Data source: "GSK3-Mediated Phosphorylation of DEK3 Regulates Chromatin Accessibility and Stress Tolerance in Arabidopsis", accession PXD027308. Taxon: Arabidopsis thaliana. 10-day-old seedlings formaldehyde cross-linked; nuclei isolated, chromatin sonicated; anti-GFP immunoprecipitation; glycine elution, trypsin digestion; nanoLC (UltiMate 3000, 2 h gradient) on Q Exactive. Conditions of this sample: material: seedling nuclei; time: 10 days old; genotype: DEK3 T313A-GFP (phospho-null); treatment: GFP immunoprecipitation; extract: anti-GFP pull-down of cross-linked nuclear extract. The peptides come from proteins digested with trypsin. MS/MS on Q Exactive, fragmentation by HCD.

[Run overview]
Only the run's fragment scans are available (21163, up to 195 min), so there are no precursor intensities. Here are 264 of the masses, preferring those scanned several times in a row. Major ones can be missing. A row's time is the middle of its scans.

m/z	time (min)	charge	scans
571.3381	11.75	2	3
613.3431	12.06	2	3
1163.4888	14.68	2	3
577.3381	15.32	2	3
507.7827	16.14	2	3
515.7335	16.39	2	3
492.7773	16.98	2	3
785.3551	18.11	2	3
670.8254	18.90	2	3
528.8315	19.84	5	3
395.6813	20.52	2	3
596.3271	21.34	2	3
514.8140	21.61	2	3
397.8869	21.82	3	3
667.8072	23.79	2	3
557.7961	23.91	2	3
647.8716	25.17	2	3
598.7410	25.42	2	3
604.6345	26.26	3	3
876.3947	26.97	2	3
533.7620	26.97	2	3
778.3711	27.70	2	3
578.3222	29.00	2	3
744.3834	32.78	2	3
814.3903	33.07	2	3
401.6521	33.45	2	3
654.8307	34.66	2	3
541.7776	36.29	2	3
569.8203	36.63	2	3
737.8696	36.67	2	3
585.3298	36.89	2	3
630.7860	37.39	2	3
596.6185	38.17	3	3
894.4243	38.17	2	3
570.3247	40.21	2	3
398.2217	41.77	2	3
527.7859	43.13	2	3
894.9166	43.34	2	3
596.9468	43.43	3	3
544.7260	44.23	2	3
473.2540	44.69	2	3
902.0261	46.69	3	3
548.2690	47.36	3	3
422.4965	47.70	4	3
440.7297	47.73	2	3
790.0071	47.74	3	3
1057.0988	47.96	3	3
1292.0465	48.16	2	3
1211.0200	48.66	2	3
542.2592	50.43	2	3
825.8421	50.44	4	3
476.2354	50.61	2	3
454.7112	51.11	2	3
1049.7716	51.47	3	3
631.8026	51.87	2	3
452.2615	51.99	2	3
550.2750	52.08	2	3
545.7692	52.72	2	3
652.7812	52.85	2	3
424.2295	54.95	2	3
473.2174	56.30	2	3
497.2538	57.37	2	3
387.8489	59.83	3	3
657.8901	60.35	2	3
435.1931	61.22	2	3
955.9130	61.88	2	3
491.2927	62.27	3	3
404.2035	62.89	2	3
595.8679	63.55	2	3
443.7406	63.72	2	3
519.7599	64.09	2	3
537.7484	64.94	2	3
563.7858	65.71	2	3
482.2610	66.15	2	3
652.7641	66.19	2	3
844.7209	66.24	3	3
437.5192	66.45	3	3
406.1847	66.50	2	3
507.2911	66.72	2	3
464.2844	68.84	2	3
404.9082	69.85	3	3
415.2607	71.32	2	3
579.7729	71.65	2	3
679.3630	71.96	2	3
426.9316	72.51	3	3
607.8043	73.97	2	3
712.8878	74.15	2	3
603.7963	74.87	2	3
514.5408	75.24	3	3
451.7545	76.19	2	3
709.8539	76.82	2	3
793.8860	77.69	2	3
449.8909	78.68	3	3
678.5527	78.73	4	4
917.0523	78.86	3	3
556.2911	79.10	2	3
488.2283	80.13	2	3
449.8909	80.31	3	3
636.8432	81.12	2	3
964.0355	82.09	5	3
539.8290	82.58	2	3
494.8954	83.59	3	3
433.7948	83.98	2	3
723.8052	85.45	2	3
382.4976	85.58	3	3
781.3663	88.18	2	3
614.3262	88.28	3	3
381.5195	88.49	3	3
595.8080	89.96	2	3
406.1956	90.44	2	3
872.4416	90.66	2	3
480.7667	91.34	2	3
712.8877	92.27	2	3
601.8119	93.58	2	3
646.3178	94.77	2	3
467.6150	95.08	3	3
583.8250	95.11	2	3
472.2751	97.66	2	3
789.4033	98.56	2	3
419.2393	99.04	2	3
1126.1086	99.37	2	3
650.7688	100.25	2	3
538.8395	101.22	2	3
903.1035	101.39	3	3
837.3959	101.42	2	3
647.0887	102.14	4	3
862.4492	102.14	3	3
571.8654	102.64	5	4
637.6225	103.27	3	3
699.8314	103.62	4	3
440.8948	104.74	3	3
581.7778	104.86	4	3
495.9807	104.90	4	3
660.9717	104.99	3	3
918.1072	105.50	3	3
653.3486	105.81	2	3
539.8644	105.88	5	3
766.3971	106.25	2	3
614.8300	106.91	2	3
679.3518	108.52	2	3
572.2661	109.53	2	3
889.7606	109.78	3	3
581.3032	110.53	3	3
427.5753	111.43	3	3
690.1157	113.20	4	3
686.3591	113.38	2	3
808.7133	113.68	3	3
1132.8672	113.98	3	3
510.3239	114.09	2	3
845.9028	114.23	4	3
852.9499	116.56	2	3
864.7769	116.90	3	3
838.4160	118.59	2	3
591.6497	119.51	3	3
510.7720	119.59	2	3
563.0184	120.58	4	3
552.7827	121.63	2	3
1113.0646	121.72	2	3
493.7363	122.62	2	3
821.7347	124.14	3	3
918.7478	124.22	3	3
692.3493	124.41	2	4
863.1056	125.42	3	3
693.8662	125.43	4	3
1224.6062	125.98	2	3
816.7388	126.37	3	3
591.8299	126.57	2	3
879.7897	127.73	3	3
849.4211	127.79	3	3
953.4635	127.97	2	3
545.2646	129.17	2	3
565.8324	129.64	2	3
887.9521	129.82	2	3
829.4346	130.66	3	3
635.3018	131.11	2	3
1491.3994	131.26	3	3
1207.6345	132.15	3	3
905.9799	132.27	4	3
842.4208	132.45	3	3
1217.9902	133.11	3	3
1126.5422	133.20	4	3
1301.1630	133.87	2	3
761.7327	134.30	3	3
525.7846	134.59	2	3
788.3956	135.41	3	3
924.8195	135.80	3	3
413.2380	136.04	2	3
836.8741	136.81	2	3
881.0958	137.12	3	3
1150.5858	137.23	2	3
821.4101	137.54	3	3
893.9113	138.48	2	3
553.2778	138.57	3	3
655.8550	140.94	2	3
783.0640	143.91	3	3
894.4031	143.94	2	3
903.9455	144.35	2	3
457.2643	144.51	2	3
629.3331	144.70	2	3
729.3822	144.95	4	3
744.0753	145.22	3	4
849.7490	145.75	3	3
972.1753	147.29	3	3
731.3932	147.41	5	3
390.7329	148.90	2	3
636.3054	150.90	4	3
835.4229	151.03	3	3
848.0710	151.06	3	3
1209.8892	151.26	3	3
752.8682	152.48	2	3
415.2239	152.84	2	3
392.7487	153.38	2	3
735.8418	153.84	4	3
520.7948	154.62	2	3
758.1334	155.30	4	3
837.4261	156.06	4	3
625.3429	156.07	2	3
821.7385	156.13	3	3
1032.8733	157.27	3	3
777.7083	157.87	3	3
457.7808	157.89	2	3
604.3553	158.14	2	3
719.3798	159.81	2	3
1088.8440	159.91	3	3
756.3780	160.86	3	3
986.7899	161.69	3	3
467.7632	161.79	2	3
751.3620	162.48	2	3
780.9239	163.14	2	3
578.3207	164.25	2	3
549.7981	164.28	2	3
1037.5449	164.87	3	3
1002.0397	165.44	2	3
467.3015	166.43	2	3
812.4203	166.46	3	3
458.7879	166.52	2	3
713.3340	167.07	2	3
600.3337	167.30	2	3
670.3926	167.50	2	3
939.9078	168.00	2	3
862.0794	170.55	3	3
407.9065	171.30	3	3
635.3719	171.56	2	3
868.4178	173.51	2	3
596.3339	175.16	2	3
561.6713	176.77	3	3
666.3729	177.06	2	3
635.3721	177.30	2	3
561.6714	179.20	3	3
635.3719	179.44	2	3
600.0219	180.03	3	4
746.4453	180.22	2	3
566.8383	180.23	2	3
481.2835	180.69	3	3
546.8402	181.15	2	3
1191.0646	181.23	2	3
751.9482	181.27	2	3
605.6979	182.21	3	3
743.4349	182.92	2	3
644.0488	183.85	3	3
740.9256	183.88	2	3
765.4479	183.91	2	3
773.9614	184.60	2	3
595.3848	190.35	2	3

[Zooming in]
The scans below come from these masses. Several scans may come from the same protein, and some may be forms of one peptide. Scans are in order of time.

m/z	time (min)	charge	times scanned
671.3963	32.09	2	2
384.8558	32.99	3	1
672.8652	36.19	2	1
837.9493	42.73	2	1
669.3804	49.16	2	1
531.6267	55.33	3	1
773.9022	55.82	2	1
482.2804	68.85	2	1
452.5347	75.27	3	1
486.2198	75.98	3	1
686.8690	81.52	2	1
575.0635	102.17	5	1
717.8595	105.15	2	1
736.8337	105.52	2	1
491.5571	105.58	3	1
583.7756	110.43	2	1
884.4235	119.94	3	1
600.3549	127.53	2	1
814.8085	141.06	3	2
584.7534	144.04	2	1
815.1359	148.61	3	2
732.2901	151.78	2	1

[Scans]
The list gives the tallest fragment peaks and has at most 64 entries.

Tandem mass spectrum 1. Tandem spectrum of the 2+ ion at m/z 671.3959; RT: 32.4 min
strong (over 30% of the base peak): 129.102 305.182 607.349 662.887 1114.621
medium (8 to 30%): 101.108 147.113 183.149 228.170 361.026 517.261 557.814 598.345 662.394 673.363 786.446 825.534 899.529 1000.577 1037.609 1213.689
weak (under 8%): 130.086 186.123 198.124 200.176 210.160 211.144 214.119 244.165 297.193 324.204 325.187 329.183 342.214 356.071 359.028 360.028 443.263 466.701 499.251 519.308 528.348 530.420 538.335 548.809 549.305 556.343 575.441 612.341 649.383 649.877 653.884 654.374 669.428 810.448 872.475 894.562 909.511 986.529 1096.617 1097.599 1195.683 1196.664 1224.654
Fragment annotation:
* 147.11 = y1 +K
* 305.18 = y3 +GT
* 517.26 = y5 +PD
* 673.36 = y6 +R
* 786.45 = y7 +I
* 899.53 = y8 +L
* 1000.58 = y9 +T
* 1114.62 = y10 +N
* 557.81 = y10^2
* 1213.69 = y11 +V
* 607.35 = y11^2
* 228.17 = b2 +KV
* 342.21 = b3 +N
* 443.26 = b4 +T
* 556.34 = b5 +L
* 669.43 = b6 +I
* 825.53 = b7 +R
* 1037.61 = b9 +PD
* 519.31 = b9^2
* 1195.68 = b11 +GT
* 598.35 = b11^2
* 129.10 = y1-H2O
* 130.09 = y1-NH3
* 499.25 = y5-H2O
* 1096.62 = y10-H2O
* 1097.60 = y10-NH3
* 548.81 = y10-H2O^2
* 549.31 = y10-NH3^2
* 1196.66 = y11-NH3
* 210.16 = b2-H2O
* 211.14 = b2-NH3
* 324.20 = b3-H2O
* 325.19 = b3-NH3
* 538.34 = b5-H2O
* 101.11 = a1
* 200.18 = a2
* 528.35 = a5
* 662.39 = parent-H2O^2
* 662.89 = parent-NH3^2
* 186.12 = internal VN-CO
* 214.12 = internal VN
* 329.18 = internal NTL
First choice: KVNTLIRPDGTK (very high)
Protein: Large ribosomal subunit protein uL23z (RPL23AA, Q8LD46) (or a close relative)

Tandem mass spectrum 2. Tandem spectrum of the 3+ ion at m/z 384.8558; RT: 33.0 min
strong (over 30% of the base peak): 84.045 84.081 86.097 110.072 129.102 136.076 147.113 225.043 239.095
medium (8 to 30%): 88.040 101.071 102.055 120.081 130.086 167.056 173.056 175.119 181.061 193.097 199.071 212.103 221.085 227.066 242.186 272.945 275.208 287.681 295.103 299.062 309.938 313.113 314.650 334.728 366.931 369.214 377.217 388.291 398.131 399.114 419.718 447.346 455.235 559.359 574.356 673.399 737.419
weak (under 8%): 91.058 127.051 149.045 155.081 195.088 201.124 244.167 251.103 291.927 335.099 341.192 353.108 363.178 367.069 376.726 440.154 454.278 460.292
Fragment annotation:
* 147.11 = y1 +K
* 275.21 = y2 +K
* 388.29 = y3 +L
* 574.36 = y5 +GE
* 287.68 = y5^2
* 737.42 = y6 +Y
* 369.21 = y6^2
* 455.24 = y8^2 +GD
* 129.10 = y1-H2O
* 130.09 = y1-NH3
* 227.07 = b2-NH3
* 398.13 = b4-H2O
* 399.11 = b4-NH3
* 101.07 = a1
* 84.05 = imm E-H2O
* 84.08 = imm K-NH3
* 86.10 = imm L/I
* 88.04 = imm D
* 102.06 = imm E
* 136.08 = imm Y
First choice: QDGDYGELKK (very high)
Protein: T1N15.25 (Q9LP61)

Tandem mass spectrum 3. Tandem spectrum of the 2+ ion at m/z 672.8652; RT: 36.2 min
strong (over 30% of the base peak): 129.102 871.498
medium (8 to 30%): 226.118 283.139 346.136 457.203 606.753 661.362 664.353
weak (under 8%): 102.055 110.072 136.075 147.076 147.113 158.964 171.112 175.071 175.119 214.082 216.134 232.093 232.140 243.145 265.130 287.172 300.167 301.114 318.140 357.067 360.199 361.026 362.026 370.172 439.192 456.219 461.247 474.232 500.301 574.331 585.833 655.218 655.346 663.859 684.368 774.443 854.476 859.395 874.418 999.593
Fragment annotation:
* 175.12 = y1 +R
* 232.14 = y2 +G
* 360.20 = y3 +Q
* 461.25 = y4 +T
* 574.33 = y5 +I
* 661.36 = y6 +S
* 774.44 = y7 +L
* 871.50 = y8 +P
* 999.59 = y9 +K
* 500.30 = y9^2
* 585.83 = y11^2 +GN
* 175.07 = b2 +SS
* 232.09 = b3 +G
* 346.14 = b4 +N
* 474.23 = b5 +K
* 684.37 = b7 +PL
* 854.48 = y8-NH3
* 214.08 = b3-H2O
* 456.22 = b5-H2O
* 457.20 = b5-NH3
* 147.08 = a2
* 318.14 = a4
* 663.86 = parent-H2O^2
* 664.35 = parent-NH3^2
* 243.15 = internal NK
* 300.17 = internal GNK
First choice: SSGNKPLSITQGR (very high)
Protein: DEK domain-containing chromatin-associated protein 1 (DEK1, Q9SMM8)

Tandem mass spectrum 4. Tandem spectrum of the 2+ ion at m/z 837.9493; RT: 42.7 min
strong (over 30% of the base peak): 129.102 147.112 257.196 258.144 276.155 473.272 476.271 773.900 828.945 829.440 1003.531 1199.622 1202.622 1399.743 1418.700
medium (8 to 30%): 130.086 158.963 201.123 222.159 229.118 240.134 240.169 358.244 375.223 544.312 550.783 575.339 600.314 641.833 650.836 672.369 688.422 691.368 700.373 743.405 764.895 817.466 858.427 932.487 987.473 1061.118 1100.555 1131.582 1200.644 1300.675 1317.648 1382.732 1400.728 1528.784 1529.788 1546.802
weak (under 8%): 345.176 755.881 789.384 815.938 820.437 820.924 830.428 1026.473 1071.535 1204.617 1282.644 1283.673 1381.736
Fragment annotation:
* 147.11 = y1 +K
* 276.16 = y2 +E
* 375.22 = y3 +V
* 476.27 = y4 +T
* 575.34 = y5 +V
* 688.42 = y6 +I
* 817.47 = y7 +E
* 932.49 = y8 +D
* 1003.53 = y9 +A
* 1131.58 = y10 +Q
* 1202.62 = y11 +A
* 1317.65 = y12 +D
* 1418.70 = y13 +T
* 1546.80 = y14 +K
* 773.90 = y14^2
* 257.20 = b2 +KK
* 358.24 = b3 +T
* 473.27 = b4 +D
* 544.31 = b5 +A
* 672.37 = b6 +Q
* 743.41 = b7 +A
* 858.43 = b8 +D
* 987.47 = b9 +E
* 1100.56 = b10 +I
* 550.78 = b10^2
* 1199.62 = b11 +V
* 600.31 = b11^2
* 1300.68 = b12 +T
* 650.84 = b12^2
* 1399.74 = b13 +V
* 700.37 = b13^2
* 1528.78 = b14 +E
* 764.90 = b14^2
* 129.10 = y1-H2O
* 130.09 = y1-NH3
* 258.14 = y2-H2O
* 240.17 = b2-NH3
* 641.83 = b12-H2O^2
* 1381.74 = b13-H2O
* 691.37 = b13-H2O^2
* 755.88 = b14-H2O^2
* 828.95 = parent-H2O^2
* 829.44 = parent-NH3^2
* 201.12 = internal VT
* 229.12 = internal VE
* 345.18 = internal KTD
* 1529.79 = b14 13C
First choice: KKTDAQADEIVTVEK (very high)
Protein: Small ribosomal subunit protein bS20c (RPS20, Q9ASV6)

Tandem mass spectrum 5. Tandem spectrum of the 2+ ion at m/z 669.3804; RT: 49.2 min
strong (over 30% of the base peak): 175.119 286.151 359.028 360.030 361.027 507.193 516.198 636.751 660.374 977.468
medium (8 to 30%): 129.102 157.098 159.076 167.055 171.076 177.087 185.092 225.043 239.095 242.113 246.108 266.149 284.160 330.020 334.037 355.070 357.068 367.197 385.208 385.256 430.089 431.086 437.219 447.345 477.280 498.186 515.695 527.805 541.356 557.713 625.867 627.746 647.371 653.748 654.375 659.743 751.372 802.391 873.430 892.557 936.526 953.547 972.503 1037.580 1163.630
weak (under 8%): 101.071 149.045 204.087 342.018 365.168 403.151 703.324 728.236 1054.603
Fragment annotation:
* 175.12 = y1 +R
* 385.26 = y3 +PI
* 541.36 = y4 +R
* 953.55 = y8
* 477.28 = y8^2
* 1054.60 = y9 +T
* 527.81 = y9^2
* 625.87 = y11^2 +PV
* 185.09 = b2 +SP
* 284.16 = b3 +V
* 385.21 = b4 +T
* 936.53 = y8-NH3
* 1037.58 = y9-NH3
* 266.15 = b3-H2O
* 367.20 = b4-H2O
* 157.10 = a2
* 660.37 = parent-H2O^2
First choice: SPVTPVSERPIR (very high)
Protein: DEK domain-containing chromatin-associated protein 1 (DEK1, Q9SMM8)

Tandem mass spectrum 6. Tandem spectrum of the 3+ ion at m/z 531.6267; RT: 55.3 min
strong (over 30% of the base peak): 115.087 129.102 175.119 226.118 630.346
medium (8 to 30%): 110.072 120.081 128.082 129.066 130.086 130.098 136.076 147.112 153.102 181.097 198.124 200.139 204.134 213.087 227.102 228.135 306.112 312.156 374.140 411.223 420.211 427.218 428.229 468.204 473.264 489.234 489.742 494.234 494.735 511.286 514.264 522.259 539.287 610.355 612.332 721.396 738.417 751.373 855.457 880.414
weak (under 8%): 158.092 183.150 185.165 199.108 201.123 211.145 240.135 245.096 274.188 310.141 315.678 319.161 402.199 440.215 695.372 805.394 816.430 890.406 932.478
Fragment annotation:
* 147.11 = y1 +K
* 204.13 = y2 +G
* 319.16 = y3 +N(deam)
* 420.21 = y4 +T
* 630.35 = y6 +PL
* 315.68 = y6^2
* 855.46 = y8 +PQ
* 428.23 = y8^2
* 200.14 = b2 +AK
* 511.29 = b5 +PDV
* 610.36 = b6 +V
* 738.42 = b7 +Q
* 695.37 = b13^2
* 129.10 = y1-H2O
* 130.09 = y1-NH3
* 402.20 = y4-H2O
* 612.33 = y6-H2O
* 473.26 = b9-H2O^2
* 312.16 = internal PDV
* 411.22 = internal PDVV
* 427.22 = internal PLTN(deam)
First choice: AKPDVVQPQPLTN(deam)GK (very high)
Protein: T1N15.25 (Q9LP61)

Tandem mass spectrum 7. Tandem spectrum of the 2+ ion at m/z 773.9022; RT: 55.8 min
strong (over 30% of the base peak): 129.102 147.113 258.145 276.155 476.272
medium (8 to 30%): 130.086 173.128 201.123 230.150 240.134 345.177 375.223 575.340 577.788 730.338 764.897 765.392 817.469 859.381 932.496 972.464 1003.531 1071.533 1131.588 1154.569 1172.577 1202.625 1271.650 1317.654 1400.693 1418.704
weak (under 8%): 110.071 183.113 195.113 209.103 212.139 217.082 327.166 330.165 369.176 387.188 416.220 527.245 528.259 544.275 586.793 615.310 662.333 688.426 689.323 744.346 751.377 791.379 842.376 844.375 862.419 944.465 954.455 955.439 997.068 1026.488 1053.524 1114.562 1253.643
Compared with scan 4, this peptide measures about 128.09 Da lighter. The peaks in common include scan 4's y6, y7, y8, y9, y10, y11, y12 and y13. Moved by the same mass: that scan's b3 to 230.15 (b2 here), b4 to 345.18 (b3 here), b6 to 544.28 (b5 here), b7 to 615.31 (b6 here), b8 to 730.34 (b7 here).
Fragment annotation:
* 147.11 = y1 +K
* 276.16 = y2 +E
* 375.22 = y3 +V
* 476.27 = y4 +T
* 575.34 = y5 +V
* 688.43 = y6 +I
* 817.47 = y7 +E
* 932.50 = y8 +D
* 1003.53 = y9 +A
* 1131.59 = y10 +Q
* 1202.63 = y11 +A
* 1317.65 = y12 +D
* 1418.70 = y13 +T
* 230.15 = b2 +KT
* 345.18 = b3 +D
* 544.28 = b5 +AQ
* 615.31 = b6 +A
* 730.34 = b7 +D
* 859.38 = b8 +E
* 972.46 = b9 +I
* 1071.53 = b10 +V
* 1172.58 = b11 +T
* 586.79 = b11^2
* 1271.65 = b12 +V
* 1400.69 = b13 +E
* 129.10 = y1-H2O
* 130.09 = y1-NH3
* 258.15 = y2-H2O
* 1114.56 = y10-NH3
* 212.14 = b2-H2O
* 327.17 = b3-H2O
* 527.25 = b5-NH3
* 954.46 = b9-H2O
* 955.44 = b9-NH3
* 1053.52 = b10-H2O
* 1154.57 = b11-H2O
* 577.79 = b11-H2O^2
* 1253.64 = b12-H2O
* 944.47 = a9
* 764.90 = parent-H2O^2
* 765.39 = parent-NH3^2
* 173.13 = internal VT-CO
* 183.11 = internal VT-H2O
* 201.12 = internal VT
* 217.08 = internal TD
* 330.17 = internal TVE
First choice: KTDAQADEIVTVEK (very high)
Protein: Small ribosomal subunit protein bS20c (RPS20, Q9ASV6)

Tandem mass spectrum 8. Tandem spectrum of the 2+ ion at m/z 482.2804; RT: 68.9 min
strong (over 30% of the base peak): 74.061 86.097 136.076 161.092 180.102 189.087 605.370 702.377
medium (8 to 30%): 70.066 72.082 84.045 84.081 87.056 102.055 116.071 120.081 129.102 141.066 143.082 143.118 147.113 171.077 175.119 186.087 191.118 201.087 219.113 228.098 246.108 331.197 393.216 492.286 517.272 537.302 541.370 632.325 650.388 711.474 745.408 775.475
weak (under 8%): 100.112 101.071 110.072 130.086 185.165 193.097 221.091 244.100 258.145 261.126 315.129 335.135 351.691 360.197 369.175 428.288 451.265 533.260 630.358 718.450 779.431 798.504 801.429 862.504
Fragment annotation:
* 147.11 = y1 +K
* 393.22 = y3 +M(ox)V
* 492.29 = y4 +V
* 605.37 = y5 +L
* 718.45 = y6 +I
* 775.48 = y7 +G
* 862.50 = y8 +S
* 189.09 = b2 +TS
* 246.11 = b3 +G
* 129.10 = y1-H2O
* 130.09 = y1-NH3
* 428.29 = y4-CH4SO
* 541.37 = y5-CH4SO
* 711.47 = y7-CH4SO
* 798.50 = y8-CH4SO
* 171.08 = b2-H2O
* 228.10 = b3-H2O
* 74.06 = a1
* 161.09 = a2
* 258.15 = internal SGI
* 360.20 = internal LVM(ox)
* 72.08 = imm V
* 84.08 = imm K-NH3
* 86.10 = imm L/I
First choice: TSGILVM(ox)VK (very high)
Protein: T1N15.25 (Q9LP61)

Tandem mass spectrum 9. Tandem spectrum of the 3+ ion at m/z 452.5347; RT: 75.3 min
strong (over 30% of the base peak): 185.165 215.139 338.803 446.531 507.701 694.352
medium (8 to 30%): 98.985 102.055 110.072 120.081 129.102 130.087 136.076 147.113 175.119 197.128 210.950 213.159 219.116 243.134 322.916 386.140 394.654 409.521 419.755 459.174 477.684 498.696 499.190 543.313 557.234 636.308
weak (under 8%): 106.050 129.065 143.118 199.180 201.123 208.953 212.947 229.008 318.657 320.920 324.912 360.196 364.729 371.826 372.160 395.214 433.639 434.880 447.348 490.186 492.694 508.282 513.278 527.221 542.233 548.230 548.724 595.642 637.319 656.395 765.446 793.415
Fragment annotation:
* 175.12 = y1 +R
* 636.31 = y5
* 318.66 = y5^2
* 459.17 = y7^2 +E(ca)N
* 507.70 = y8^2 +P
* 338.80 = y8^3
* 557.23 = y9^2 +V
* 371.83 = y9^3
* 409.52 = y10^3 +I
* 243.13 = b2 +EI
* 498.70 = y8-H2O^2
* 499.19 = y8-NH3^2
* 548.23 = y9-H2O^2
* 548.72 = y9-NH3^2
* 102.06 = a1
* 215.14 = a2
* 446.53 = parent-H2O^3
* 185.17 = internal IV-CO
* 197.13 = internal VP
* 213.16 = internal IV
* 136.08 = imm Y
* 372.16 = y9^3 13C
First choice: EIVPENPNSYR + a calcium ion in place of two protons (+37.947 Da) (site open) (high)
Protein: Large ribosomal subunit protein bL27c (RPL27, Q9FLN4)

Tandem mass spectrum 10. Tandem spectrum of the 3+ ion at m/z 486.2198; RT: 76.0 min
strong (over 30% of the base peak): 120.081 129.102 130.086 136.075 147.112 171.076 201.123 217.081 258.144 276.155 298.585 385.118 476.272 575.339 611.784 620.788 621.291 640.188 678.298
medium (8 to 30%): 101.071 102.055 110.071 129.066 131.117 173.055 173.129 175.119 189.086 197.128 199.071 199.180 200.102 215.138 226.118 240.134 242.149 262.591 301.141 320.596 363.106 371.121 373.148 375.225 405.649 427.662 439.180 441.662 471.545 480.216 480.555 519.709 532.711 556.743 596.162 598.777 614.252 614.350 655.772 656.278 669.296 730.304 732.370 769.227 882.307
Against scan 7, this peptide measures about 90.15 Da lighter. The peaks in common include scan 7's y1, y2, y3, y4 and y5. Moved by the same mass: scan 7's b7 to 640.19 (b6 here), b8 to 769.23 (b7 here), b9 to 882.31 (b8 here).
Fragment annotation:
* 147.11 = y1 +K
* 276.16 = y2 +E
* 375.23 = y3 +V
* 476.27 = y4 +T
* 575.34 = y5 +V
* 620.79 = y11^2
* 678.30 = y12^2 +D
* 217.08 = b2 +TD
* 640.19 = b6
* 769.23 = b7 +E
* 882.31 = b8 +I
* 129.10 = y1-H2O
* 130.09 = y1-NH3
* 258.14 = y2-H2O
* 611.78 = y11-H2O^2
* 669.30 = y12-H2O^2
* 199.07 = b2-H2O
* 189.09 = a2
* 480.22 = parent-H2O^3
* 101.07 = imm Q
* 102.06 = imm E
* 480.56 = parent-H2O^3 13C
* 621.29 = y11^2 13C
First choice: TDAQADEIVTVEK + a calcium ion in place of two protons (+37.947 Da) (site open) (high)
Protein: Small ribosomal subunit protein bS20c (RPS20, Q9ASV6)

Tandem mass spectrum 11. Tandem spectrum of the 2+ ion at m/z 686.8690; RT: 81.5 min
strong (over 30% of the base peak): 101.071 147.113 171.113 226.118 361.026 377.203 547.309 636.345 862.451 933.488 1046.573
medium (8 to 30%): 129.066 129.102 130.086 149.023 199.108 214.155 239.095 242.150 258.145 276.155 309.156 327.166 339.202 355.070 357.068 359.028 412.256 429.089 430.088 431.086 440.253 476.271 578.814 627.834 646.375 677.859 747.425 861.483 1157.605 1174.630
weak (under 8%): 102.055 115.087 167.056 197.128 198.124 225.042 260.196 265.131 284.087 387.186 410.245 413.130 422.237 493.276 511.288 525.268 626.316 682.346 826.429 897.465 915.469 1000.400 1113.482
Fragment annotation:
* 147.11 = y1 +K
* 276.16 = y2 +E
* 377.20 = y3 +T
* 476.27 = y4 +V
* 547.31 = y5 +A
* 646.38 = y6 +V
* 747.43 = y7 +T
* 862.45 = y8 +D
* 933.49 = y9 +A
* 1046.57 = y10 +L
* 1174.63 = y11 +Q
* 636.35 = y12^2 +P
* 199.11 = b2 +TP
* 327.17 = b3 +Q
* 440.25 = b4 +L
* 511.29 = b5 +A
* 626.32 = b6 +D
* 826.43 = b8 +TV
* 897.47 = b9 +A
* 129.10 = y1-H2O
* 130.09 = y1-NH3
* 258.15 = y2-H2O
* 915.47 = y9-H2O
* 1157.61 = y11-NH3
* 578.81 = y11-H2O^2
* 627.83 = y12-NH3^2
* 309.16 = b3-H2O
* 422.24 = b4-H2O
* 493.28 = b5-H2O
* 171.11 = a2
* 412.26 = a4
* 677.86 = parent-H2O^2
* 198.12 = internal PQ-CO
* 214.16 = internal QL-CO
* 226.12 = internal PQ
* 242.15 = internal QL
* 339.20 = internal PQL
* 387.19 = internal ADTV
* 525.27 = internal PQLAD
* 101.07 = imm Q
* 102.06 = imm E
First choice: TPQLADTVAVTEK (very high)
Protein: DEK domain-containing chromatin-associated protein 1 (DEK1, Q9SMM8)

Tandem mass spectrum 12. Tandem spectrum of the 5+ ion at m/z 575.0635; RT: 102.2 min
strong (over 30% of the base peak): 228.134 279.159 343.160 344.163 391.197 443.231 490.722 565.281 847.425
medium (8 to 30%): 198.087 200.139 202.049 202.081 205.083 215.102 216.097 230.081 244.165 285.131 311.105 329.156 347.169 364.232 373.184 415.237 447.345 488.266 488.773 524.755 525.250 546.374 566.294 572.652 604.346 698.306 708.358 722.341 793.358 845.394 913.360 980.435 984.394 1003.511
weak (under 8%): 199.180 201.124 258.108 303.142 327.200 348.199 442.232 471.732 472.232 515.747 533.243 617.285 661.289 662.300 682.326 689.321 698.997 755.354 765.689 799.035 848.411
Fragment annotation: -
First choice: none found

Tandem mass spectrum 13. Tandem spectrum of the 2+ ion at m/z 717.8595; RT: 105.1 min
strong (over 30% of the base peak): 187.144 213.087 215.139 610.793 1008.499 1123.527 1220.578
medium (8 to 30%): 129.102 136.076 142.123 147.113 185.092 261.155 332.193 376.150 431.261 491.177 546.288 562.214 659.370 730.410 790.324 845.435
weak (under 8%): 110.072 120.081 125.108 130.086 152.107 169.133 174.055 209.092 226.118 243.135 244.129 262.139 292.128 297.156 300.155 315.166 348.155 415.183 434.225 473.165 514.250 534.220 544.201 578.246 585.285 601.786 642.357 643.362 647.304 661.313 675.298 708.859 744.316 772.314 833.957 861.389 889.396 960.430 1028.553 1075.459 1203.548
Fragment annotation:
* 147.11 = y1 +K
* 261.16 = y2 +N
* 332.19 = y3 +A
* 431.26 = y4 +V
* 546.29 = y5 +D
* 659.37 = y6 +L
* 730.41 = y7 +A
* 845.44 = y8 +D
* 1008.50 = y9 +Y
* 1123.53 = y10 +D
* 1220.58 = y11 +P
* 610.79 = y11^2
* 661.31 = y12^2 +T
* 215.14 = b2 +LT
* 129.10 = y1-H2O
* 130.09 = y1-NH3
* 244.13 = y2-NH3
* 315.17 = y3-NH3
* 1203.55 = y11-NH3
* 601.79 = y11-H2O^2
* 187.14 = a2
* 708.86 = parent-H2O^2
* 185.09 = internal PD-CO
* 213.09 = internal PD
* 300.16 = internal DAL
* 376.15 = internal PDY
* 415.18 = internal DALD
* 491.18 = internal PDYD
* 562.21 = internal PDYDA
* 675.30 = internal PDYDAL
* 136.08 = imm Y
First choice: LTPDYDALDVANK (very high)
Protein: Large ribosomal subunit protein uL23z (RPL23AA, Q8LD46) (or a close relative)

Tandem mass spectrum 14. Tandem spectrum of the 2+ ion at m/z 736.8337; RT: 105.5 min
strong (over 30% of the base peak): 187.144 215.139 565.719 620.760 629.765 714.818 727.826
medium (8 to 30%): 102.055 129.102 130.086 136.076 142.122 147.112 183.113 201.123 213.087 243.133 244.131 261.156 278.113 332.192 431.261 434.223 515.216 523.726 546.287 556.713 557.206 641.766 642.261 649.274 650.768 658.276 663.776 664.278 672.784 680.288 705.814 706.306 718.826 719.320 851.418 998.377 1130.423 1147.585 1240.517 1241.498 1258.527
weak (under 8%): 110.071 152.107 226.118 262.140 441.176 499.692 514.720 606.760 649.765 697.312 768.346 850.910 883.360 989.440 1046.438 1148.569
Fragment annotation: -
First choice: none found

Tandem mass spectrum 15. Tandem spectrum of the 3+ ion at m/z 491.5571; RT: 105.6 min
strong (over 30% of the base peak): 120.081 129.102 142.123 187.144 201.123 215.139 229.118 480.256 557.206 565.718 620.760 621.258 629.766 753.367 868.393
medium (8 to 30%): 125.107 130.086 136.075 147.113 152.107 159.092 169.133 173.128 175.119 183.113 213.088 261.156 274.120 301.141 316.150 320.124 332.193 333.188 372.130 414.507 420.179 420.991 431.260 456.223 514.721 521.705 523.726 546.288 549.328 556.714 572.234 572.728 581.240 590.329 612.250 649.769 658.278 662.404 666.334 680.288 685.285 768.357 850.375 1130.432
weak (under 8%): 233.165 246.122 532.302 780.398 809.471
Compared with scan 13, the neutral mass is about 37.95 Da heavier. Shared peaks include that scan's b2, y1, y2, y3 and y4. Shifted by that mass, divided by the ion's charge: scan 13's y7 to 768.36, y11^2 to 629.77, y12^2 to 680.29.
Fragment annotation:
* 147.11 = y1 +K
* 261.16 = y2 +N
* 332.19 = y3 +A
* 431.26 = y4 +V
* 768.36 = y7 +ALD(ca)
* 523.73 = y9^2 +YD
* 581.24 = y10^2 +D
* 629.77 = y11^2 +P
* 420.18 = y11^3
* 680.29 = y12^2 +T
* 215.14 = b2 +LT
* 129.10 = y1-H2O
* 130.09 = y1-NH3
* 514.72 = y9-H2O^2
* 572.23 = y10-H2O^2
* 572.73 = y10-NH3^2
* 620.76 = y11-H2O^2
* 621.26 = y11-NH3^2
* 187.14 = a2
* 136.08 = imm Y
First choice: LTPDYDALDVANK with a calcium ion in place of two protons (+37.947 Da); the site is not settled (high)
Protein: Large ribosomal subunit protein uL23z (RPL23AA, Q8LD46) (or a close relative)

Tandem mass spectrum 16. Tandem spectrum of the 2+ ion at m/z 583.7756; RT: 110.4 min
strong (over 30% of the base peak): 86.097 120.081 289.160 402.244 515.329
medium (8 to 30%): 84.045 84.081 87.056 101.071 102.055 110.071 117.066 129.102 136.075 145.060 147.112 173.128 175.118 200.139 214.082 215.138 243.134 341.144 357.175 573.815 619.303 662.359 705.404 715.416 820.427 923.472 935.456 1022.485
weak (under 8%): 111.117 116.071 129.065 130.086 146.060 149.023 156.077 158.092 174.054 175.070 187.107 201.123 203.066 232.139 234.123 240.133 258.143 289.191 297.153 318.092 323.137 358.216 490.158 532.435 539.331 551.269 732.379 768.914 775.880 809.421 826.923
Fragment annotation:
* 175.12 = y1 +R
* 232.14 = y2 +G
* 289.16 = y3 +G
* 402.24 = y4 +I
* 515.33 = y5 +L
* 705.40 = y6 +W(kyn)
* 820.43 = y7 +D
* 935.46 = y8 +D
* 1022.49 = y9 +S
* 145.06 = b2 +GS
* 158.09 = y1-NH3
* 214.08 = b3-H2O
* 117.07 = a2
* 175.07 = internal SS
* 203.07 = internal SD
* 318.09 = internal SDD
* 86.10 = imm L/I
First choice: GSSDDW(kyn)LIGGR (high)
Protein: DEAD-box ATP-dependent RNA helicase 3, chloroplastic (RH3, Q8L7S8)

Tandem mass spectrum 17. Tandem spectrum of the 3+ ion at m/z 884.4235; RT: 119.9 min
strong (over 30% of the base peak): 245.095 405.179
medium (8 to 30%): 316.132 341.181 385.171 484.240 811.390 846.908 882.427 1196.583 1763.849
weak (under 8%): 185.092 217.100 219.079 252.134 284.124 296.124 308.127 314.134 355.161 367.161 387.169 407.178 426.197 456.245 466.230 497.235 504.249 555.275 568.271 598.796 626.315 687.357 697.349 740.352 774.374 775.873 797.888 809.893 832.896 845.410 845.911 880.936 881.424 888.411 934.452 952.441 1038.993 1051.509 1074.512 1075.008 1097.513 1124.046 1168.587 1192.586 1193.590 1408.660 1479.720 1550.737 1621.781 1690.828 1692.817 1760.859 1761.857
Fragment annotation:
* 308.13 = y3 +M(ox)AA
* 405.18 = y4 +P
* 504.25 = y5 +V
* 888.41 = y9
* 687.36 = b6
* 934.45 = b8 +GW(kyn)
* 1097.51 = b9 +Y
* 1196.58 = b10 +V
* 598.80 = b10^2
* 1408.66 = b12 +PD
* 740.35 = b13^2 +A
* 1550.74 = b14 +A
* 775.87 = b14^2
* 1621.78 = b15 +A
* 811.39 = b15^2
* 1692.82 = b16 +A
* 846.91 = b16^2
* 1763.85 = b17 +A
* 882.43 = b17^2
* 1038.99 = b20^2 +PSE
* 1074.51 = b21^2 +A
* 1124.05 = b22^2 +V
* 341.18 = y4-CH4SO
* 387.17 = y4-H2O
* 1168.59 = a10
* 185.09 = internal PS
* 217.10 = internal PM(ox)-CO
* 219.08 = internal M(ox)A
* 245.10 = internal PM(ox)
* 284.12 = internal PDA
* 296.12 = internal PSE-H2O
* 314.13 = internal PSE
* 316.13 = internal PM(ox)A
* 355.16 = internal PDAA
* 385.17 = internal APSE
* 426.20 = internal PDAAA
* 484.24 = internal PSEAV
* 497.24 = internal PDAAAA
* 1075.01 = b21^2 13C
First choice: AVEIHHGW(kyn)YVPDAAAAAPSEAVPM(ox)AA (high)
Protein: Small ribosomal subunit protein bS20c (RPS20, Q9ASV6)

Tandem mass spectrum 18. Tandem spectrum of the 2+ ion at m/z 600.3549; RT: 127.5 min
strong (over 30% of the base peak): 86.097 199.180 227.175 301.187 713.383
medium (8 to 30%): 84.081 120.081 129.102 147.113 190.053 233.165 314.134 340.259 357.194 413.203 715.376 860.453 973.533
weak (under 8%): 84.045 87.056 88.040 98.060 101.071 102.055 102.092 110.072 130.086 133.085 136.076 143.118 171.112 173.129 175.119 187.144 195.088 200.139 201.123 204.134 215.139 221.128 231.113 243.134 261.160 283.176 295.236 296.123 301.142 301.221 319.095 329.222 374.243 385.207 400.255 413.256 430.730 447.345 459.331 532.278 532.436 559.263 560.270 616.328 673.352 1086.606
Fragment annotation:
* 147.11 = y1 +K
* 204.13 = y2 +G
* 301.19 = y3 +P
* 400.26 = y4 +V
* 616.33 = y6 +SE
* 713.38 = y7 +P
* 357.19 = y7^2
* 860.45 = y8 +F
* 430.73 = y8^2
* 973.53 = y9 +L
* 227.18 = b2 +IL
* 340.26 = b3 +L
* 129.10 = y1-H2O
* 130.09 = y1-NH3
* 283.18 = y3-H2O
* 199.18 = a2
* 233.17 = internal LF-CO
* 261.16 = internal LF
* 296.12 = internal PSE-H2O
* 314.13 = internal PSE
* 374.24 = internal LLF
* 413.20 = internal PSEV
* 84.05 = imm E-H2O
* 84.08 = imm K-NH3
* 86.10 = imm L/I
* 102.06 = imm E
* 120.08 = imm F
First choice: ILLFPSEVPGK (very high)
Protein: Enhancer of polycomb-like protein (F4D11.180, O65537)

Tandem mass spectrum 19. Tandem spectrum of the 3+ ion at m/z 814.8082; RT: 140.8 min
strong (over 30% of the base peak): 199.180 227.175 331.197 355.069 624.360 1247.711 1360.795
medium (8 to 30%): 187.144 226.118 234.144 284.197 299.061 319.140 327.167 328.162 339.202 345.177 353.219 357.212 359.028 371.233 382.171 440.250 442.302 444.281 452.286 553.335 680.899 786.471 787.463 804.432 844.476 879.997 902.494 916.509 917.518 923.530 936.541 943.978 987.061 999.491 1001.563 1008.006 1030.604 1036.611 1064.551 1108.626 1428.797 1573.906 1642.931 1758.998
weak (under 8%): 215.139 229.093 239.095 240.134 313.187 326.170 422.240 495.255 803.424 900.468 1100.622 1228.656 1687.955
Fragment annotation:
* 234.14 = y2 +SK
* 331.20 = y3 +P
* 444.28 = y4 +L
* 786.47 = y7 +QTL
* 923.53 = y8 +H
* 1036.61 = y9 +I
* 1247.71 = y11 +PN
* 624.36 = y11^2
* 1360.80 = y12 +L
* 680.90 = y12^2
* 1573.91 = y15 +GGV
* 787.46 = y15^2
* 1687.96 = y16 +N
* 844.48 = y16^2
* 1759.00 = y17 +A
* 880.00 = y17^2
* 936.54 = y18^2 +I
* 987.06 = y19^2 +T
* 1108.63 = y22^2 +GSV
* 227.18 = b2 +LL
* 284.20 = b3 +G
* 371.23 = b4 +S
* 313.19 = y3-H2O
* 353.22 = b4-H2O
* 452.29 = b5-H2O
* 553.34 = b6-H2O
* 199.18 = a2
* 187.14 = internal TI-CO
* 215.14 = internal TI
* 229.09 = internal NGG
* 328.16 = internal NGGV
* 345.18 = internal GSVT
* 357.21 = internal LGSV
First choice: LLGSVTIANGGVLPNIHQTLLPSK (very high)
Protein: Probable histone H2AXa (At1g08880, O04848) (or a close relative)

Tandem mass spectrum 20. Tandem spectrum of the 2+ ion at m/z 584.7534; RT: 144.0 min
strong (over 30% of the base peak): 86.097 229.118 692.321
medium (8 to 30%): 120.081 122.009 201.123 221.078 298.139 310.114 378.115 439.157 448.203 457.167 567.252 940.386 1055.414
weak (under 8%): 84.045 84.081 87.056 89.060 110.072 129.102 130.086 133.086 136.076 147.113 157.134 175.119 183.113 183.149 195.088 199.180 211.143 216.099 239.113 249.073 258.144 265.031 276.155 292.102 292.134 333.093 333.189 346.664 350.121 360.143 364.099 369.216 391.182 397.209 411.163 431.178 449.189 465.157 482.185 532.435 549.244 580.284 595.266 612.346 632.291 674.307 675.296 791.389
Fragment annotation:
* 175.12 = y1 +R
* 333.19 = y3 +GT
* 482.19 = y4 +C[+45.9877]
* 595.27 = y5 +L
* 298.14 = y5^2
* 692.32 = y6 +P
* 346.66 = y6^2
* 791.39 = y7 +V
* 940.39 = y8 +C[+45.9877]
* 1055.41 = y9 +D
* 229.12 = b2 +ID
* 378.12 = b3 +C[+45.9877]
* 465.16 = y4-NH3
* 674.31 = y6-H2O
* 675.30 = y6-NH3
* 201.12 = a2
* 350.12 = a3
* 183.15 = internal PL-CO
* 211.14 = internal PL
* 221.08 = internal C[+45.9877]V-CO
* 249.07 = internal C[+45.9877]V
* 265.03 = internal DC[+45.9877]
* 360.14 = internal PLC[+45.9877]
* 364.10 = internal DC[+45.9877]V
* 86.10 = imm L/I
First choice: IDC[+45.9877]VPLC[+45.9877]GTR (high)
Protein: Gibberellin-regulated protein 14 (GASA14, Q9LFR3)

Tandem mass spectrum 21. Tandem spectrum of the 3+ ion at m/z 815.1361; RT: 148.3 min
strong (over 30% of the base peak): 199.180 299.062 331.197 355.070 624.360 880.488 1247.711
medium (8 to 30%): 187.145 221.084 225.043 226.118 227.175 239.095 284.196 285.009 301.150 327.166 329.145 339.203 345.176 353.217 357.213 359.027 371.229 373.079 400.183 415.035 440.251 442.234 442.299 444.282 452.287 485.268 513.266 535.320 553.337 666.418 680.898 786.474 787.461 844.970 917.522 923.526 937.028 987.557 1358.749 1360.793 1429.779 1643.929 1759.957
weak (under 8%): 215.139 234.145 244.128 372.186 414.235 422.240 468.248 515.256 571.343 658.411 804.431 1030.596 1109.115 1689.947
Against scan 19, the neutral mass is about 0.98 Da heavier. Shared peaks include that scan's y4, y7, y8, y11, y11^2, y12, y12^2 and y15^2. Moved by the same mass, divided by the ion's charge: scan 19's y16^2 to 844.97, y17 to 1759.96, y17^2 to 880.49, y18^2 to 937.03, y19^2 to 987.56.
Fragment annotation:
* 234.15 = y2 +SK
* 331.20 = y3 +P
* 444.28 = y4 +L
* 658.41 = y6 +TL
* 786.47 = y7 +Q
* 923.53 = y8 +H
* 1247.71 = y11 +PNI
* 624.36 = y11^2
* 1360.79 = y12 +L
* 680.90 = y12^2
* 787.46 = y15^2 +GGV
* 844.97 = y16^2 +N(deam)
* 1759.96 = y17 +A
* 880.49 = y17^2
* 937.03 = y18^2 +I
* 987.56 = y19^2 +T
* 1109.12 = y22^2 +GSV
* 227.18 = b2 +LL
* 284.20 = b3 +G
* 371.23 = b4 +S
* 571.34 = b6 +VT
* 353.22 = b4-H2O
* 452.29 = b5-H2O
* 553.34 = b6-H2O
* 666.42 = b7-H2O
* 199.18 = a2
* 187.15 = internal TI-CO
* 215.14 = internal TI
* 226.12 = internal GSV-H2O
* 244.13 = internal GSV
* 329.15 = internal N(deam)GGV
* 345.18 = internal GSVT
* 357.21 = internal LGSV
First choice: LLGSVTIAN(deam)GGVLPNIHQTLLPSK (very high)
Protein: Probable histone H2AXa (At1g08880, O04848) (or a close relative)

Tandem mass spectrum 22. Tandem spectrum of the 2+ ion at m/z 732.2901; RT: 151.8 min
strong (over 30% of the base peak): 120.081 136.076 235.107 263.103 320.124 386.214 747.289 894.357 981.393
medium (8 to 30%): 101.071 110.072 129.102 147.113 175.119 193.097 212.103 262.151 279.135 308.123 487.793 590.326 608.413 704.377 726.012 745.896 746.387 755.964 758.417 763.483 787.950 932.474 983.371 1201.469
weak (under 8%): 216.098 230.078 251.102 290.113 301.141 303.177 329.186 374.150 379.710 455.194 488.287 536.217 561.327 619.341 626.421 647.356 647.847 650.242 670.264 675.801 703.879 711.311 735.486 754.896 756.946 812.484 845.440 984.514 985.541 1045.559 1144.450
Fragment annotation:
* 175.12 = y1 +R
* 386.21 = y4 +GPG
* 650.24 = y6 +C[+45.9877]D
* 747.29 = y7 +P
* 374.15 = y7^2
* 894.36 = y8 +F
* 981.39 = y9 +S
* 1144.45 = y10 +Y
* 1201.47 = y11 +G
* 263.10 = b2 +DF
* 320.12 = b3 +G
* 235.11 = a2
* 212.10 = internal GPG
* 251.10 = internal YS
* 290.11 = internal GYS-H2O
* 308.12 = internal GYS
* 455.19 = internal FGYS
* 120.08 = imm F
* 136.08 = imm Y
First choice: DFGYSFPC[+45.9877]DGPGR (high)
Protein: Photosystem I P700 chlorophyll a apoprotein A2 (psaB, P56767)

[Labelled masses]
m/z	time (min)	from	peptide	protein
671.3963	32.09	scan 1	KVNTLIRPDGTK	RPL23AA (or a close relative)
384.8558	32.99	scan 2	QDGDYGELKK	T1N15.25 (Q9LP61)
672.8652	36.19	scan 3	SSGNKPLSITQGR	DEK1
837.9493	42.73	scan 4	KKTDAQADEIVTVEK	RPS20
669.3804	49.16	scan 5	SPVTPVSERPIR	DEK1
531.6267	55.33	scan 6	AKPDVVQPQPLTN(deam)GK	T1N15.25 (Q9LP61)
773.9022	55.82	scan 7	KTDAQADEIVTVEK	RPS20
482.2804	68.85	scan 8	TSGILVM(ox)VK	T1N15.25 (Q9LP61)
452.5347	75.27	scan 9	EIVPENPNSYR with a calcium ion in place of two protons (+37.947 Da) (unlocalised)	RPL27
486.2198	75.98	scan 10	TDAQADEIVTVEK plus a calcium ion in place of two protons (+37.947 Da), site not determined	RPS20
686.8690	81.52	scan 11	TPQLADTVAVTEK	DEK1
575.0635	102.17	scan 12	no label	-
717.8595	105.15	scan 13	LTPDYDALDVANK	RPL23AA (or a close relative)
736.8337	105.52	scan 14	no label	-
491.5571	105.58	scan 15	LTPDYDALDVANK and a calcium ion in place of two protons (+37.947 Da), position not fixed by the fragments	RPL23AA (or a close relative)
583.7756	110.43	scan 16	GSSDDW(kyn)LIGGR	RH3
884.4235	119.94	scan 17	AVEIHHGW(kyn)YVPDAAAAAPSEAVPM(ox)AA	RPS20
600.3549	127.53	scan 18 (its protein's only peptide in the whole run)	ILLFPSEVPGK	F4D11.180 (rests on one peptide)
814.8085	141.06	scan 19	LLGSVTIANGGVLPNIHQTLLPSK	At1g08880 (or a close relative)
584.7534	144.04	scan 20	IDC[+45.9877]VPLC[+45.9877]GTR	GASA14
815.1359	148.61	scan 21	LLGSVTIAN(deam)GGVLPNIHQTLLPSK	At1g08880 (or a close relative)
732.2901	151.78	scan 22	DFGYSFPC[+45.9877]DGPGR	psaB

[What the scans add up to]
- Scans 1, 13 and 15: 2 peptides of Large ribosomal subunit protein uL23z (RPL23AA, Q8LD46). These scans cover residues 121-132 and 138-150 of its 154 residues. Each could also come from a close relative.
- Scans 2, 6 and 8: 3 peptides of T1N15.25 (Q9LP61). These scans cover residues 243-251, 310-324 and 504-513 of its 594 residues.
- Scans 3, 5 and 11: 3 peptides of DEK domain-containing chromatin-associated protein 1 (DEK1, Q9SMM8). These scans cover residues 10-22, 52-63 and 79-91 of its 462 residues.
- Scans 4, 7, 10 and 17: 4 peptides of Small ribosomal subunit protein bS20c (RPS20, Q9ASV6). These scans cover residues 127-141 and 177-202 of its 202 residues.